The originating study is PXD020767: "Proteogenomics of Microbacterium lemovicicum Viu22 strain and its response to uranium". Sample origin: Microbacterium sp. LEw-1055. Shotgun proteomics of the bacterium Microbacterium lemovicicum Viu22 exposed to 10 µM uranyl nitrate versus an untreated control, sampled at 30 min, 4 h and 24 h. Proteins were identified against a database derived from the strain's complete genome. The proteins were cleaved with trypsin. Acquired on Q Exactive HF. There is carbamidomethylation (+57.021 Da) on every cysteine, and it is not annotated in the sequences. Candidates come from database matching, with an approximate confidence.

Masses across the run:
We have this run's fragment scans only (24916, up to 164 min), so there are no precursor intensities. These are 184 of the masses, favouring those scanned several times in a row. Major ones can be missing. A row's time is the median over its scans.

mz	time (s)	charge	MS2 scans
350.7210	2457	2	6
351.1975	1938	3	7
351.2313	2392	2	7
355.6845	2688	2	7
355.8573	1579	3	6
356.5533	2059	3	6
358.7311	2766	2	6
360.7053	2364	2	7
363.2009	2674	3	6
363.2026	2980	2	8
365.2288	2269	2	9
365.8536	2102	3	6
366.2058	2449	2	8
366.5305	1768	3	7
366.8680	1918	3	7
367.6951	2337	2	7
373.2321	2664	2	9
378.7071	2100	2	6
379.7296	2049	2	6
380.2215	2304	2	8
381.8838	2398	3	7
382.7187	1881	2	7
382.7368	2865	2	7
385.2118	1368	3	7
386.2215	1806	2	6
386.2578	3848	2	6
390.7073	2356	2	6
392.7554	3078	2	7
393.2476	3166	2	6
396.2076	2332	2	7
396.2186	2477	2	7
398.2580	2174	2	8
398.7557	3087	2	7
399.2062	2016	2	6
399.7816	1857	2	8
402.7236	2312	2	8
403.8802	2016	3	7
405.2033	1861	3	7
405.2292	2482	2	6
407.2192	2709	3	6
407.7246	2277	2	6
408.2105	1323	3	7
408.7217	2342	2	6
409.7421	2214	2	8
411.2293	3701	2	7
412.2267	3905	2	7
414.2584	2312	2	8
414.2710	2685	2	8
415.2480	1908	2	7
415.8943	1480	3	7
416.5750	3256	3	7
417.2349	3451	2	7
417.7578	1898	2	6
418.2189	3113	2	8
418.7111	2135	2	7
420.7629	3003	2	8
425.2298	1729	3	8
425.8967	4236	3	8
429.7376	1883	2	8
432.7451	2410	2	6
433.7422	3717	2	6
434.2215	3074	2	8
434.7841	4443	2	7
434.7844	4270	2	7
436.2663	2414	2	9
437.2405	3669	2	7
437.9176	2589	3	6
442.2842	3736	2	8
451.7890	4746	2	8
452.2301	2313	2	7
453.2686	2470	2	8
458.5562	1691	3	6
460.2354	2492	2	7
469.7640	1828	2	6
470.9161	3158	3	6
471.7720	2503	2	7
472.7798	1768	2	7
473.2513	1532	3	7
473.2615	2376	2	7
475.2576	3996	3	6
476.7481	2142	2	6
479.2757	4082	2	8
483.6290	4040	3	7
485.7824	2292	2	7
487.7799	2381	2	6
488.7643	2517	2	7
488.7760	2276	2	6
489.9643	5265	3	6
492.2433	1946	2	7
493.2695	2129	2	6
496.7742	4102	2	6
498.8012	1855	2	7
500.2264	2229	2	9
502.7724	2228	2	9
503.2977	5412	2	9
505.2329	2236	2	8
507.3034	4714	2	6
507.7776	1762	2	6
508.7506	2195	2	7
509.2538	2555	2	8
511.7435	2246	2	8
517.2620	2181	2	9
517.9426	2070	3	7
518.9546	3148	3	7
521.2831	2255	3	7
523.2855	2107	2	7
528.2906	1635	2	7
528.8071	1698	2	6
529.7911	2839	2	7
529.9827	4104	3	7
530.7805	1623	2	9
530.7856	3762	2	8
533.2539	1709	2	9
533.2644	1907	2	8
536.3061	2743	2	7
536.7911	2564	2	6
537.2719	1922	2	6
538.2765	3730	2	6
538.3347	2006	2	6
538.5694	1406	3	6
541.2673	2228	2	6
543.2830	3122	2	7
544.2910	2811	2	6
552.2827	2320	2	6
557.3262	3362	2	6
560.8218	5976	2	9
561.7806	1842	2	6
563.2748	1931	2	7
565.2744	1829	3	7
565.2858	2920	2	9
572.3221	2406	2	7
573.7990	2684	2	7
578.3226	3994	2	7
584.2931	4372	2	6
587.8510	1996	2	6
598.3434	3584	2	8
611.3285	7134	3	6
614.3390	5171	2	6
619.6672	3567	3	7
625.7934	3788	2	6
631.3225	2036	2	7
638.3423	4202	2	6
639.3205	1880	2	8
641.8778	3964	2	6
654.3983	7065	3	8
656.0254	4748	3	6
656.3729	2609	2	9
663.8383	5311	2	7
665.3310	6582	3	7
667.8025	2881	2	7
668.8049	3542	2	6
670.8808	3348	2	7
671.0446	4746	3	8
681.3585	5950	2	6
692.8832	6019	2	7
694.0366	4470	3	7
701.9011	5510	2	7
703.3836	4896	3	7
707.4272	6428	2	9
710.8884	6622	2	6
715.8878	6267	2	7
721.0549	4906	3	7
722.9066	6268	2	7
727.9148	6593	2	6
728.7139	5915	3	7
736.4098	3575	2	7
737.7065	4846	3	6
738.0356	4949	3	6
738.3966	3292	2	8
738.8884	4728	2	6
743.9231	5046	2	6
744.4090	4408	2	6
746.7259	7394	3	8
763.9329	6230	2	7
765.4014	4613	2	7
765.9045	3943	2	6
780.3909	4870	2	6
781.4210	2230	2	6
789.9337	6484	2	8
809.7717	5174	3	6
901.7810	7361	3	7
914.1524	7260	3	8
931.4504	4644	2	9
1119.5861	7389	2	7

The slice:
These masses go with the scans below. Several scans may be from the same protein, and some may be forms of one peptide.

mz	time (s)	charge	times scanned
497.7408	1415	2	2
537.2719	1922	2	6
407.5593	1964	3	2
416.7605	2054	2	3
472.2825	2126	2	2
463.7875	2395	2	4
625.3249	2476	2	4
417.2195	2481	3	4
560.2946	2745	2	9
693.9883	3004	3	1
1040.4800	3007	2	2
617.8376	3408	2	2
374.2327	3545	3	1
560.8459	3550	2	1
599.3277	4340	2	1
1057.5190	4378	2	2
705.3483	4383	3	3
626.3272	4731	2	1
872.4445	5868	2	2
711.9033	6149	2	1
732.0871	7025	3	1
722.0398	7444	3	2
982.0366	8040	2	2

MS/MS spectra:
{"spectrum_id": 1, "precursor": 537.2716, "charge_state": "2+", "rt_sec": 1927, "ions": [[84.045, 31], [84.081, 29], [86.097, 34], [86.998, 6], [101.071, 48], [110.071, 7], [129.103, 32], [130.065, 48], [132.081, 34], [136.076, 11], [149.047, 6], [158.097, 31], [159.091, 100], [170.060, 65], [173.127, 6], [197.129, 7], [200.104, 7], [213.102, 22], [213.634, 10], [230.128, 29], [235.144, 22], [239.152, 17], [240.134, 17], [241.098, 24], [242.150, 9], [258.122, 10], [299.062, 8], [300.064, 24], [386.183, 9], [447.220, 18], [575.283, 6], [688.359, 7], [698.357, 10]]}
Peaks accounted for: y4 (447.220), y5 +Q (575.283), y6 +I (688.359), b2 +WA (258.122), b3 +Q (386.183), a2 (230.128), imm(E-H2O) (84.045), imm(K-NH3) (84.081), imm(L/I) (86.097), imm(Q) (101.071), imm(W) (159.091)
Peptide: WAQIQKENG, confident, 99%
Source protein: ATP synthase subunit beta (atpD, A0A4Y3QHD2, Microbacterium testaceum)

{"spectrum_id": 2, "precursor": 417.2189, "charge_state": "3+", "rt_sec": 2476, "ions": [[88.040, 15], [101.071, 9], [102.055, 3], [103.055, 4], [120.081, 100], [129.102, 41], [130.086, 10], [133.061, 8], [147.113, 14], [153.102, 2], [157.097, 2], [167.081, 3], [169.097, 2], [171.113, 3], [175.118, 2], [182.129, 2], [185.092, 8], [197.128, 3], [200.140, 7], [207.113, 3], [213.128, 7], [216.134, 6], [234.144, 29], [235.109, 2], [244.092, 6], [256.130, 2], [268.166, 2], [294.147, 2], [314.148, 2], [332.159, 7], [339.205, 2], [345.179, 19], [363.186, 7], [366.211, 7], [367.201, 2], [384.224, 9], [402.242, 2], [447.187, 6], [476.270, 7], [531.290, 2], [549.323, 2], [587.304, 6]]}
Peaks accounted for: y1 +K (147.113), y2 +S (234.144), y3 +E (363.186), y4 +L (476.270), b2 +KA (200.140), b4 +PS (384.224), b5 +F (531.290), y1-H2O (129.102), y1-NH3 (130.086), y2-H2O (216.134), y3-H2O (345.179), y5-NH3 (587.304), b2-H2O (182.129), b4-H2O (366.211), b4-NH3 (367.201), int(PS-CO) (157.097), int(PS-H2O) (167.081), int(AP) (169.097), int(PS) (185.092), int(SF-CO) (207.113), int(SF) (235.109), int(DQ) (244.092), int(APS) (256.130), int(PSF-H2O) (314.148), int(PSF) (332.159), int(PSFD) (447.187), imm(D) (88.040), imm(Q) (101.071), imm(E) (102.055), imm(F) (120.081)
Peptide: KAPSFDQLESK, confident, 99%
Source protein: ATP synthase subunit beta (atpD, A0A4Y3QHD2, Microbacterium testaceum)

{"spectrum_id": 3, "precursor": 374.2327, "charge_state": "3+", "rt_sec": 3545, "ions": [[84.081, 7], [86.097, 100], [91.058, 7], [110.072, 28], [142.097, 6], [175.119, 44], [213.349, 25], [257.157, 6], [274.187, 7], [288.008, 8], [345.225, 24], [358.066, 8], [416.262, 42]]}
Peaks accounted for: y1 +R (175.119), y2 +V (274.187), y3 +A (345.225), y4 +A (416.262), y2-NH3 (257.157), imm(L/I) (86.097), imm(H) (110.072)
Peptide: LLHEVIAAVR, probable, 90%

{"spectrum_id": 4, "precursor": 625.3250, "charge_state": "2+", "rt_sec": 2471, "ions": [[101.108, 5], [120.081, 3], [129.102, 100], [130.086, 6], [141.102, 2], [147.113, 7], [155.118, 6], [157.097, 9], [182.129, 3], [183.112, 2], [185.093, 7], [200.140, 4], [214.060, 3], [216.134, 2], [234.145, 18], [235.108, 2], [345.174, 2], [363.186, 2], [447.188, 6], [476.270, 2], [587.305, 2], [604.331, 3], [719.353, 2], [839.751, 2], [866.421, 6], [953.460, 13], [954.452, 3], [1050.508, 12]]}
The same neutral mass as scan 2, at another charge and at about the same time. Shared peaks include that scan's b2, y1, y2, y3 and y4.
Peaks accounted for: y1 +K (147.113), y2 +S (234.145), y3 +E (363.186), y4 +L (476.270), y5 +Q (604.331), y6 +D (719.353), y7 +F (866.421), y8 +S (953.460), y9 +P (1050.508), b2 +KA (200.140), y1-H2O (129.102), y1-NH3 (130.086), y2-H2O (216.134), y3-H2O (345.174), y5-NH3 (587.305), b2-H2O (182.129), b2-NH3 (183.112), a1 (101.108), int(PS-CO) (157.097), int(PS) (185.093), int(SF) (235.108), int(PSFD) (447.188), imm(F) (120.081)
Peptide: KAPSFDQLESK, confident, 99%
Source protein: ATP synthase subunit beta (atpD, A0A4Y3QHD2, Microbacterium testaceum)

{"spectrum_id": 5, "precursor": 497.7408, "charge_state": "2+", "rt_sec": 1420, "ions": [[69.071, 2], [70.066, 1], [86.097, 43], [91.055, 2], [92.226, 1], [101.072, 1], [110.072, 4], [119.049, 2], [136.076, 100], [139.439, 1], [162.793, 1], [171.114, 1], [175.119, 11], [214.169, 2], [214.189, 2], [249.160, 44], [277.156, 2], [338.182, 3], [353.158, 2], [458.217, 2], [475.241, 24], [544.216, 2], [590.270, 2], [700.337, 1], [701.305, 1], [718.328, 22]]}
Peaks accounted for: y1 +R (175.119), y2 +Y (338.182), y3 +H (475.241), y4 +D (590.270), y6 +GA (718.328), b2 +YI (277.156), y3-NH3 (458.217), y6-NH3 (701.305), a2 (249.160), int(IG) (171.114), imm(L/I) (86.097), imm(H) (110.072), imm(Y) (136.076)
Peptide: YIGADHYR, confident, 99%
Source protein: ATP synthase subunit beta (atpD, A0A4Y3QHD2, Microbacterium testaceum)

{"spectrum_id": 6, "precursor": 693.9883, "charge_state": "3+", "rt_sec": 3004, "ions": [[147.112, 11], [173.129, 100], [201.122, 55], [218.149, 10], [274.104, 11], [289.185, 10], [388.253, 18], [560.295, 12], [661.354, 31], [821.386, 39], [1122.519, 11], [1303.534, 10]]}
Peaks accounted for: y1 +K (147.112), y2 +A (218.149), y3 +A (289.185), y4 +V (388.253), y6 +GD (560.295), y7 +T (661.354), y8 +C (821.386), y11 +SDV (1122.519), b2 +TV (201.122), a2 (173.129), int(DAS) (274.104)
Peptide: TVIENGDASASDVCTGDVAAK, probable, 90%

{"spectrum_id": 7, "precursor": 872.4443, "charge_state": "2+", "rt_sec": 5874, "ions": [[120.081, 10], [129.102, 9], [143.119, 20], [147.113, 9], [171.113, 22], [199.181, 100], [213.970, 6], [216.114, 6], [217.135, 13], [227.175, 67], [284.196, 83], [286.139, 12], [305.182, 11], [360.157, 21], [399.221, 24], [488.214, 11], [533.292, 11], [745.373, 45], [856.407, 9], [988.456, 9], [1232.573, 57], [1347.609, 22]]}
Peaks accounted for: y1 +K (147.113), y3 +SA (305.182), y5 +VE (533.292), y7 +PD (745.373), y9 +DQ (988.456), y11 +PF (1232.573), y12 +D (1347.609), b2 +IL (227.175), b3 +G (284.196), y1-H2O (129.102), y8-NH3 (856.407), a2 (199.181), int(LG-CO) (143.119), int(LG) (171.113), int(GID) (286.139), int(DPF) (360.157), int(LGID) (399.221), int(PFDQ) (488.214), imm(F) (120.081)
Peptide: ILGIDPFDQPDVESAK, likely, 75%; else LLGIDPFDQPDVESAK, unlikely, 20%
Source protein: Glucose-6-phosphate isomerase (pgi_2, A0A4Y3QQL3, Microbacterium testaceum)

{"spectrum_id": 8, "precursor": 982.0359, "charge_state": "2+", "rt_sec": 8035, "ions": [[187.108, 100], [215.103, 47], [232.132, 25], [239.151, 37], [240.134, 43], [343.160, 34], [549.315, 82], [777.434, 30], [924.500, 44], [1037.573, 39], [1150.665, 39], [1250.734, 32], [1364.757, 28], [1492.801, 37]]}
Peaks accounted for: y4 (549.315), y6 +ID (777.434), y7 +F (924.500), y8 +L (1037.573), y9 +L (1150.665), y11 +DV (1364.757), y12 +Q (1492.801), b2 +DV (215.103), b3 +Q (343.160), a2 (187.108)
Peptide: DVQKQDVLLFIDNIFR, confident, 99%
Source protein: ATP synthase subunit beta (atpD, A0A4Y3QHD2, Microbacterium testaceum)

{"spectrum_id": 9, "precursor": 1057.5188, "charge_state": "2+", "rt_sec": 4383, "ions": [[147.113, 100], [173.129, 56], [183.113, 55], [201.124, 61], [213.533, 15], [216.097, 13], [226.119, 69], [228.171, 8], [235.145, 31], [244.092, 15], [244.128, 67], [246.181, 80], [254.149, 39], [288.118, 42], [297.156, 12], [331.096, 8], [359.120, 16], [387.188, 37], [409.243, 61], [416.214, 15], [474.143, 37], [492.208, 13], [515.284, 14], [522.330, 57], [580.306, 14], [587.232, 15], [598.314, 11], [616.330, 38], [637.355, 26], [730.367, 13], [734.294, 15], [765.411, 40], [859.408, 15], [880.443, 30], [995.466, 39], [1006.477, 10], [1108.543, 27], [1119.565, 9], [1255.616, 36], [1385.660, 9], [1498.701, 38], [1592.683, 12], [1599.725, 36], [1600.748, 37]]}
Peaks accounted for: y1 +K (147.113), y2 +V (246.181), y3 +Y (409.243), y4 +L (522.330), y5 +D (637.355), y6 +Q (765.411), y7 +D (880.443), y8 +D (995.466), y9 +L (1108.543), y10 +F (1255.616), y12 +NE (1498.701), y13 +T (1599.725), b2 +VT (201.124), b4 +AD (387.188), b5 +K (515.284), b6 +T (616.330), b7 +N (730.367), b8 +E (859.408), b9 +F (1006.477), b10 +L (1119.565), b14 (1592.683), y2-H2O (228.171), b2-H2O (183.113), b3-H2O (254.149), b6-H2O (598.314), a2 (173.129), int(TN) (216.097), int(NE) (244.092), int(DK) (244.128), int(TAD) (288.118), int(DDQ) (359.120), int(TADK) (416.214), int(DDQD) (474.143), int(TNEF) (492.208)
Peptide: VTADKTNEFLDDQDLYVK, confident, 99%

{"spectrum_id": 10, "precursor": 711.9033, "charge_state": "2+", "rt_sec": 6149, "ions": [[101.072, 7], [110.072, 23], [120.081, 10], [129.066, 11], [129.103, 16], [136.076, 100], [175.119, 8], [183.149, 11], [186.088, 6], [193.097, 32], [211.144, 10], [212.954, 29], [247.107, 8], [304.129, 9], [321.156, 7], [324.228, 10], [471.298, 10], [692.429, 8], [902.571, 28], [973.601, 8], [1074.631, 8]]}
Peaks accounted for: y6 (692.429), y8 +PI (902.571), y9 +A (973.601), b2 +GA (129.066), b3 +G (186.088), y1-H2O (129.103), a2 (101.072), int(PI-CO) (183.149), int(PI) (211.144), int(PIL) (324.228), int(PILF) (471.298), imm(F) (120.081), imm(Y) (136.076)
Peptide: GAGYTAPILFLTAK, probable, 90%
Source protein: Transcriptional regulator (NS220_17450, A0A147FBV9, Microbacterium testaceum)

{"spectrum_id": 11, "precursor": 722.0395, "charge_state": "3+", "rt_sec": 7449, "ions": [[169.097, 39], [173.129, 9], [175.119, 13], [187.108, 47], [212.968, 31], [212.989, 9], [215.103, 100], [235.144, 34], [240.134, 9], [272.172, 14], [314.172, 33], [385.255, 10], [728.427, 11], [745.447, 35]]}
Peaks accounted for: y1 +R (175.119), y2 +P (272.172), y3 +L (385.255), y6 +FGR (745.447), b2 +VD (215.103), b3 +V (314.172), y6-NH3 (728.427), a2 (187.108)
Peptide: VDVYGSLAELEQDFGRLPR, probable, 90%

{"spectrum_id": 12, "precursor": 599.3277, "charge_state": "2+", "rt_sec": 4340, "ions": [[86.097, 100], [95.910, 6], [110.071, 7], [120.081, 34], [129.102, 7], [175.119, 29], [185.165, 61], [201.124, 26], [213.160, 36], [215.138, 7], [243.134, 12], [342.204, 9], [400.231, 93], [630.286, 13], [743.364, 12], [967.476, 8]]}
Peaks accounted for: y1 +R (175.119), y3 +PQ (400.231), y5 +DD (630.286), y6 +L (743.364), b2 +VL (213.160), b3 +E (342.204), y8-H2O (967.476), a2 (185.165), int(LE-CO) (215.138), int(LE) (243.134), imm(L/I) (86.097)
Peptide: VLELLDDPQR, confident, 99%
Source protein: tetrahydrofolate synthase (RSA3_01850, A0A147FBW2, Microbacterium testaceum)

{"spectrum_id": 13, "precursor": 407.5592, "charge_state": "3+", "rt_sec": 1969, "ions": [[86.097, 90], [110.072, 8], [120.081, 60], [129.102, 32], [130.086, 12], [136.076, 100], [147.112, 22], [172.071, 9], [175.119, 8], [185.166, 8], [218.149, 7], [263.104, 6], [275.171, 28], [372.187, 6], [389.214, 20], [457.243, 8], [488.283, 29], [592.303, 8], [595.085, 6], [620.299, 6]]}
Peaks accounted for: y1 +K (147.112), y2 +A (218.149), y3 +G (275.171), y4 +N (389.214), y5 +V (488.283), b5 (457.243), b6 +Y (620.299), y1-H2O (129.102), y1-NH3 (130.086), y4-NH3 (372.187), int(NG) (172.071), imm(L/I) (86.097), imm(Y) (136.076)
Peptide: KVDGGYLVNGAK, confident, 99%

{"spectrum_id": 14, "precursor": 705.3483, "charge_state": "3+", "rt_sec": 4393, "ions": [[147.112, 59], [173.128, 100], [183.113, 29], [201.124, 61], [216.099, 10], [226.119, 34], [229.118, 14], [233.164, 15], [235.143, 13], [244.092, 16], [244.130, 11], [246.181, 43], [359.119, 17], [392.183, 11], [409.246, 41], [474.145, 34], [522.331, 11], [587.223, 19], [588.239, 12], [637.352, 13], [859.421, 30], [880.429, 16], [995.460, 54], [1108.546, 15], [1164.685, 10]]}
Same neutral mass as scan 9, in a different charge state and at about the same time. Recurring here: that scan's y1, y2, y3, y4, y5, y7, y8 and y9.
Peaks accounted for: y1 +K (147.112), y2 +V (246.181), y3 +Y (409.246), y4 +L (522.331), y5 +D (637.352), y7 +DQ (880.429), y8 +D (995.460), y9 +L (1108.546), b2 +VT (201.124), b8 (859.421), b2-H2O (183.113), a2 (173.128), int(TN) (216.099), int(LD) (229.118), int(NE) (244.092), int(DK) (244.130), int(DDQ) (359.119), int(DLY) (392.183), int(DDQD) (474.145)
Peptide: VTADKTNEFLDDQDLYVK, confident, 99%

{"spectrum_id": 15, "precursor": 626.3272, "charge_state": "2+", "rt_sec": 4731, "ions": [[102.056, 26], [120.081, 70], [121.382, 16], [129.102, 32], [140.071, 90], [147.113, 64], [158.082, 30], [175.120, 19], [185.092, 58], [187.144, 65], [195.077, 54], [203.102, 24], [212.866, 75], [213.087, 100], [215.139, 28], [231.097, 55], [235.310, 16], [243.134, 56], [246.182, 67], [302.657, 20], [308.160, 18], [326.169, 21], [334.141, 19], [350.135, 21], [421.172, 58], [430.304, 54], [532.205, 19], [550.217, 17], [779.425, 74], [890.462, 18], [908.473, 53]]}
Peaks accounted for: y1 +K (147.113), y2 +V (246.182), y4 +AI (430.304), y7 +SFD (779.425), y8 +E (908.473), b2 +ET (231.097), y1-H2O (129.102), y8-H2O (890.462), b2-H2O (213.087), b3-H2O (326.169), a1 (102.056), a2 (203.102), int(TI-CO) (187.144), int(TI) (215.139), int(IE) (243.134), int(FDA) (334.141), int(SFD) (350.135), int(SFDA) (421.172), imm(F) (120.081)
Peptide: ETIESFDAIVK, confident, 99%
Source protein: ATP synthase subunit beta (atpD, A0A4Y3QHD2, Microbacterium testaceum)

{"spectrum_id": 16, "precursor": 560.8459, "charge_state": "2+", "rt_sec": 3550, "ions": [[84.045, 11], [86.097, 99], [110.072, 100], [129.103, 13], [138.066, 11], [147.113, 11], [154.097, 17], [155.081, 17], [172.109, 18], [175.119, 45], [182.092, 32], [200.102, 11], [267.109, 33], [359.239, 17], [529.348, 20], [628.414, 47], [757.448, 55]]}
Peaks accounted for: y1 +R (175.119), y5 (529.348), y6 +V (628.414), y7 +E (757.448), int(HE) (267.109), imm(E-H2O) (84.045), imm(L/I) (86.097), imm(H) (110.072)
Peptide: LLHEVIAAVR, probable, 90%

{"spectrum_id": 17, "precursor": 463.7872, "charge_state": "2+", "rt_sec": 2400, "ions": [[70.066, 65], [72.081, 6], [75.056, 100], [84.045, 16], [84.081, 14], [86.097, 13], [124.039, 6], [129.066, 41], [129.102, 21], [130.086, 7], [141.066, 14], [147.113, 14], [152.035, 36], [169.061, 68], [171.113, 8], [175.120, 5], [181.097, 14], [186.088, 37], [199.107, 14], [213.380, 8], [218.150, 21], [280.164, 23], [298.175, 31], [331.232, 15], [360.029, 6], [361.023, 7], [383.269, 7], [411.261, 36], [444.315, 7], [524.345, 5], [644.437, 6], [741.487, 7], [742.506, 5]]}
Peaks accounted for: y1 +K (147.113), y2 +A (218.150), y3 +L (331.232), y4 +I (444.315), y6 +TV (644.437), y7 +P (741.487), b2 +GQ (186.088), y1-H2O (129.102), y1-NH3 (130.086), b2-NH3 (169.061), int(PTV-H2O) (280.164), int(PTV) (298.175), int(PTVI) (411.261), int(PTVIL) (524.345), imm(P) (70.066), imm(V) (72.081), imm(Q-NH3) (84.045), imm(K-NH3) (84.081), imm(L/I) (86.097)
Peptide: GQPTVILAK, possible, 50%; else GQPTVIIAK, possible, 50%
Source protein: a variant or close relative of Pyruvate dehydrogenase (Acetyl-transferring), homodimeric type (aceE, A0ACD4BAR4, Microbacterium maritypicum)

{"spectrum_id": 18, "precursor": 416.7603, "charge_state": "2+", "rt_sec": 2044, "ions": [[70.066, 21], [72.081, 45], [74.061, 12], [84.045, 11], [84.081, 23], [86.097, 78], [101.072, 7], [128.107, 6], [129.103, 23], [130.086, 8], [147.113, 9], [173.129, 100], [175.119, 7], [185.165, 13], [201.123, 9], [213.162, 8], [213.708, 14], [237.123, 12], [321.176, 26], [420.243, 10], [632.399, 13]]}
Peaks accounted for: y1 +K (147.113), y3 +SS (321.176), y4 +V (420.243), y6 +LV (632.399), b2 +TV (201.123), y1-H2O (129.103), y1-NH3 (130.086), a1 (74.061), a2 (173.129), int(VL-CO) (185.165), int(VL) (213.162), imm(V) (72.081), imm(K-NH3) (84.081), imm(L/I) (86.097)
Peptide: TVLVVSSK, confident, 99%
Source protein: Glucose-6-phosphate isomerase (pgi_2, A0A4Y3QQL3, Microbacterium testaceum)

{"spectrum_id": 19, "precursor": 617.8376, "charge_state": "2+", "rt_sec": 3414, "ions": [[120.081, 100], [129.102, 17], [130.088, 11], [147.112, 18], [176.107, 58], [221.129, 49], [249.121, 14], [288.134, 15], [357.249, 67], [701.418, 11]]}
Peaks accounted for: y1 +K (147.112), y3 +PI (357.249), y7 (701.418), b2 +FT (249.121), y1-H2O (129.102), y1-NH3 (130.088), b3-H2O (288.134), a2 (221.129), imm(F) (120.081)
Peptide: FTGVEGSTVPIK, possible, 45%; else FTGVEGSTVPLK, possible, 45%
Source protein: ATP synthase subunit beta (atpD, A0A4Y3QHD2, Microbacterium testaceum)

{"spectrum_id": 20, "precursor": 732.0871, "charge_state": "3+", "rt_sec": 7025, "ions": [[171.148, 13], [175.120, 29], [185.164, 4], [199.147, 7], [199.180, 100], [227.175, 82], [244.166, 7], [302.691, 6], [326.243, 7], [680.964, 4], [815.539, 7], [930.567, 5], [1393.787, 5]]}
Peaks accounted for: y1 +R (175.120), y7 (815.539), y8 +D (930.567), b2 +IL (227.175), b3 +V (326.243), a2 (199.180), int(VV-CO) (171.148), int(VV) (199.147)
Peptide: ILVVDDEPNIRDLLITSLR, probable, 90%
Source protein: Transcriptional regulator (NS220_17450, A0A147FBV9, Microbacterium testaceum)

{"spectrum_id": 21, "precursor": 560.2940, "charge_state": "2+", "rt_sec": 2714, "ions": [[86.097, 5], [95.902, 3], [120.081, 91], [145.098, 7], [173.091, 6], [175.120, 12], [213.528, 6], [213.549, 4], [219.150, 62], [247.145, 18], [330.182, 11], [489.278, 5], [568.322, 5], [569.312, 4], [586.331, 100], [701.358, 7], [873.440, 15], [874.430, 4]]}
Peaks accounted for: y1 +R (175.120), y5 (489.278), y6 +P (586.331), y7 +D (701.358), y9 +TA (873.440), b2 +VF (247.145), y6-H2O (568.322), b3-H2O (330.182), a2 (219.150), int(TA-CO) (145.098), int(TA) (173.091), imm(F) (120.081)
Peptide: VFTADPTVGGR, confident, 99%
Source protein: Glucose-6-phosphate isomerase (pgi_2, A0A4Y3QQL3, Microbacterium testaceum)

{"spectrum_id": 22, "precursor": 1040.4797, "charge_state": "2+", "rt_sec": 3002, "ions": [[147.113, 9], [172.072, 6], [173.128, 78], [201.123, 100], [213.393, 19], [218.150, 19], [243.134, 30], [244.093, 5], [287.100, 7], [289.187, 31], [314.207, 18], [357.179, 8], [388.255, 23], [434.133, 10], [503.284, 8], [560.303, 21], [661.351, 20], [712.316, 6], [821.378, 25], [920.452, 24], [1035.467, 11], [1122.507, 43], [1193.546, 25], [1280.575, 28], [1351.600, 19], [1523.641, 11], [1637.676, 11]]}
The same neutral mass as scan 6, in a different charge state and at about the same time. Recurring here: that scan's y1, y2, y3, y4, y6, y7, y8 and y11.
Peaks accounted for: y1 +K (147.113), y2 +A (218.150), y3 +A (289.187), y4 +V (388.255), y5 +D (503.284), y6 +G (560.303), y7 +T (661.351), y8 +C (821.378), y9 +V (920.452), y10 +D (1035.467), y11 +S (1122.507), y12 +A (1193.546), y13 +S (1280.575), b2 +TV (201.123), b3 +I (314.207), b7-NH3 (712.316), a2 (173.128), int(NG) (172.072), int(IE) (243.134), int(EN) (244.093), int(NGD) (287.100), int(IEN) (357.179), int(CTGD) (434.133)
Peptide: TVIENGDASASDVCTGDVAAK, confident, 99%

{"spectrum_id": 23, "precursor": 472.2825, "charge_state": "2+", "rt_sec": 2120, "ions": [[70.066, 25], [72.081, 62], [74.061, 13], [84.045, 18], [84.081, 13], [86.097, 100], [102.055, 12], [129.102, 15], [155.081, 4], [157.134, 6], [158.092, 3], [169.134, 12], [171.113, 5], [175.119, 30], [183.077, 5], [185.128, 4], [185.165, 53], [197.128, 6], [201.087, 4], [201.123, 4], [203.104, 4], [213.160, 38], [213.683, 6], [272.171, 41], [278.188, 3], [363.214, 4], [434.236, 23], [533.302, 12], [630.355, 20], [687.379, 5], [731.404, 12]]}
Peaks accounted for: y1 +R (175.119), y4 +STA (434.236), y5 +V (533.302), y6 +P (630.355), y7 +T (731.404), b2 +IV (213.160), y1-NH3 (158.092), a2 (185.165), int(PV-CO) (169.134), int(PV) (197.128), int(VT) (201.123), imm(P) (70.066), imm(V) (72.081), imm(T) (74.061), imm(L/I) (86.097)
Peptide: IVTPVSTAR, confident, 99%

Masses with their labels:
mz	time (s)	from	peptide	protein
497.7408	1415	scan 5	YIGADHYR	atpD
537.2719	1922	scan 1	WAQIQKENG	atpD
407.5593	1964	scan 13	KVDGGYLVNGAK	-
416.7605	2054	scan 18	TVLVVSSK	Glucose-6-phosphate isomerase (A0A4Y3QQL3)
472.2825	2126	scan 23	IVTPVSTAR	-
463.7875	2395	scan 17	GQPTVILAK (I or L uncertain)	a variant or close relative of aceE
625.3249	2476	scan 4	KAPSFDQLESK	atpD
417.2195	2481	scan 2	KAPSFDQLESK	atpD
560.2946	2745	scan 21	VFTADPTVGGR	Glucose-6-phosphate isomerase (A0A4Y3QQL3)
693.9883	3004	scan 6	TVIENGDASASDVCTGDVAAK	-
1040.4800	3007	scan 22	TVIENGDASASDVCTGDVAAK	-
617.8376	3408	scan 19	FTGVEGSTVPIK (I or L uncertain)	atpD
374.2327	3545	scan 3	LLHEVIAAVR	-
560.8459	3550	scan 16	LLHEVIAAVR	-
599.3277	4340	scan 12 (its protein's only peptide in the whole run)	VLELLDDPQR	tetrahydrofolate synthase (A0A147FBW2) (rests on one peptide)
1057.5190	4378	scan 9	VTADKTNEFLDDQDLYVK	-
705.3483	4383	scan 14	VTADKTNEFLDDQDLYVK	-
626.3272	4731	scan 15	ETIESFDAIVK	atpD
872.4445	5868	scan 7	ILGIDPFDQPDVESAK (I or L uncertain)	Glucose-6-phosphate isomerase (A0A4Y3QQL3)
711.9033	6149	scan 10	GAGYTAPILFLTAK	Transcriptional regulator (A0A147FBV9)
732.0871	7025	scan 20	ILVVDDEPNIRDLLITSLR	Transcriptional regulator (A0A147FBV9)
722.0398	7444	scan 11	VDVYGSLAELEQDFGRLPR	-
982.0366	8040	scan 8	DVQKQDVLLFIDNIFR	atpD

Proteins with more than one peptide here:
- Scans 1, 2, 4, 5, 8, 15 and 19: 6 peptides of ATP synthase subunit beta (atpD, A0A4Y3QHD2, Microbacterium testaceum). These scans cover residues 129-139, 249-264, 366-373, 428-450 and 474-482 of its 482 residues.
- Scans 7, 18 and 21: 3 peptides of Glucose-6-phosphate isomerase (pgi_2, A0A4Y3QQL3, Microbacterium testaceum). These scans cover residues 132-139, 189-199 and 354-369 of its 541 residues.
- Scans 10 and 20: 2 peptides of Transcriptional regulator (NS220_17450, A0A147FBV9, Microbacterium testaceum). These scans cover residues 6-24 and 71-84 of its 230 residues.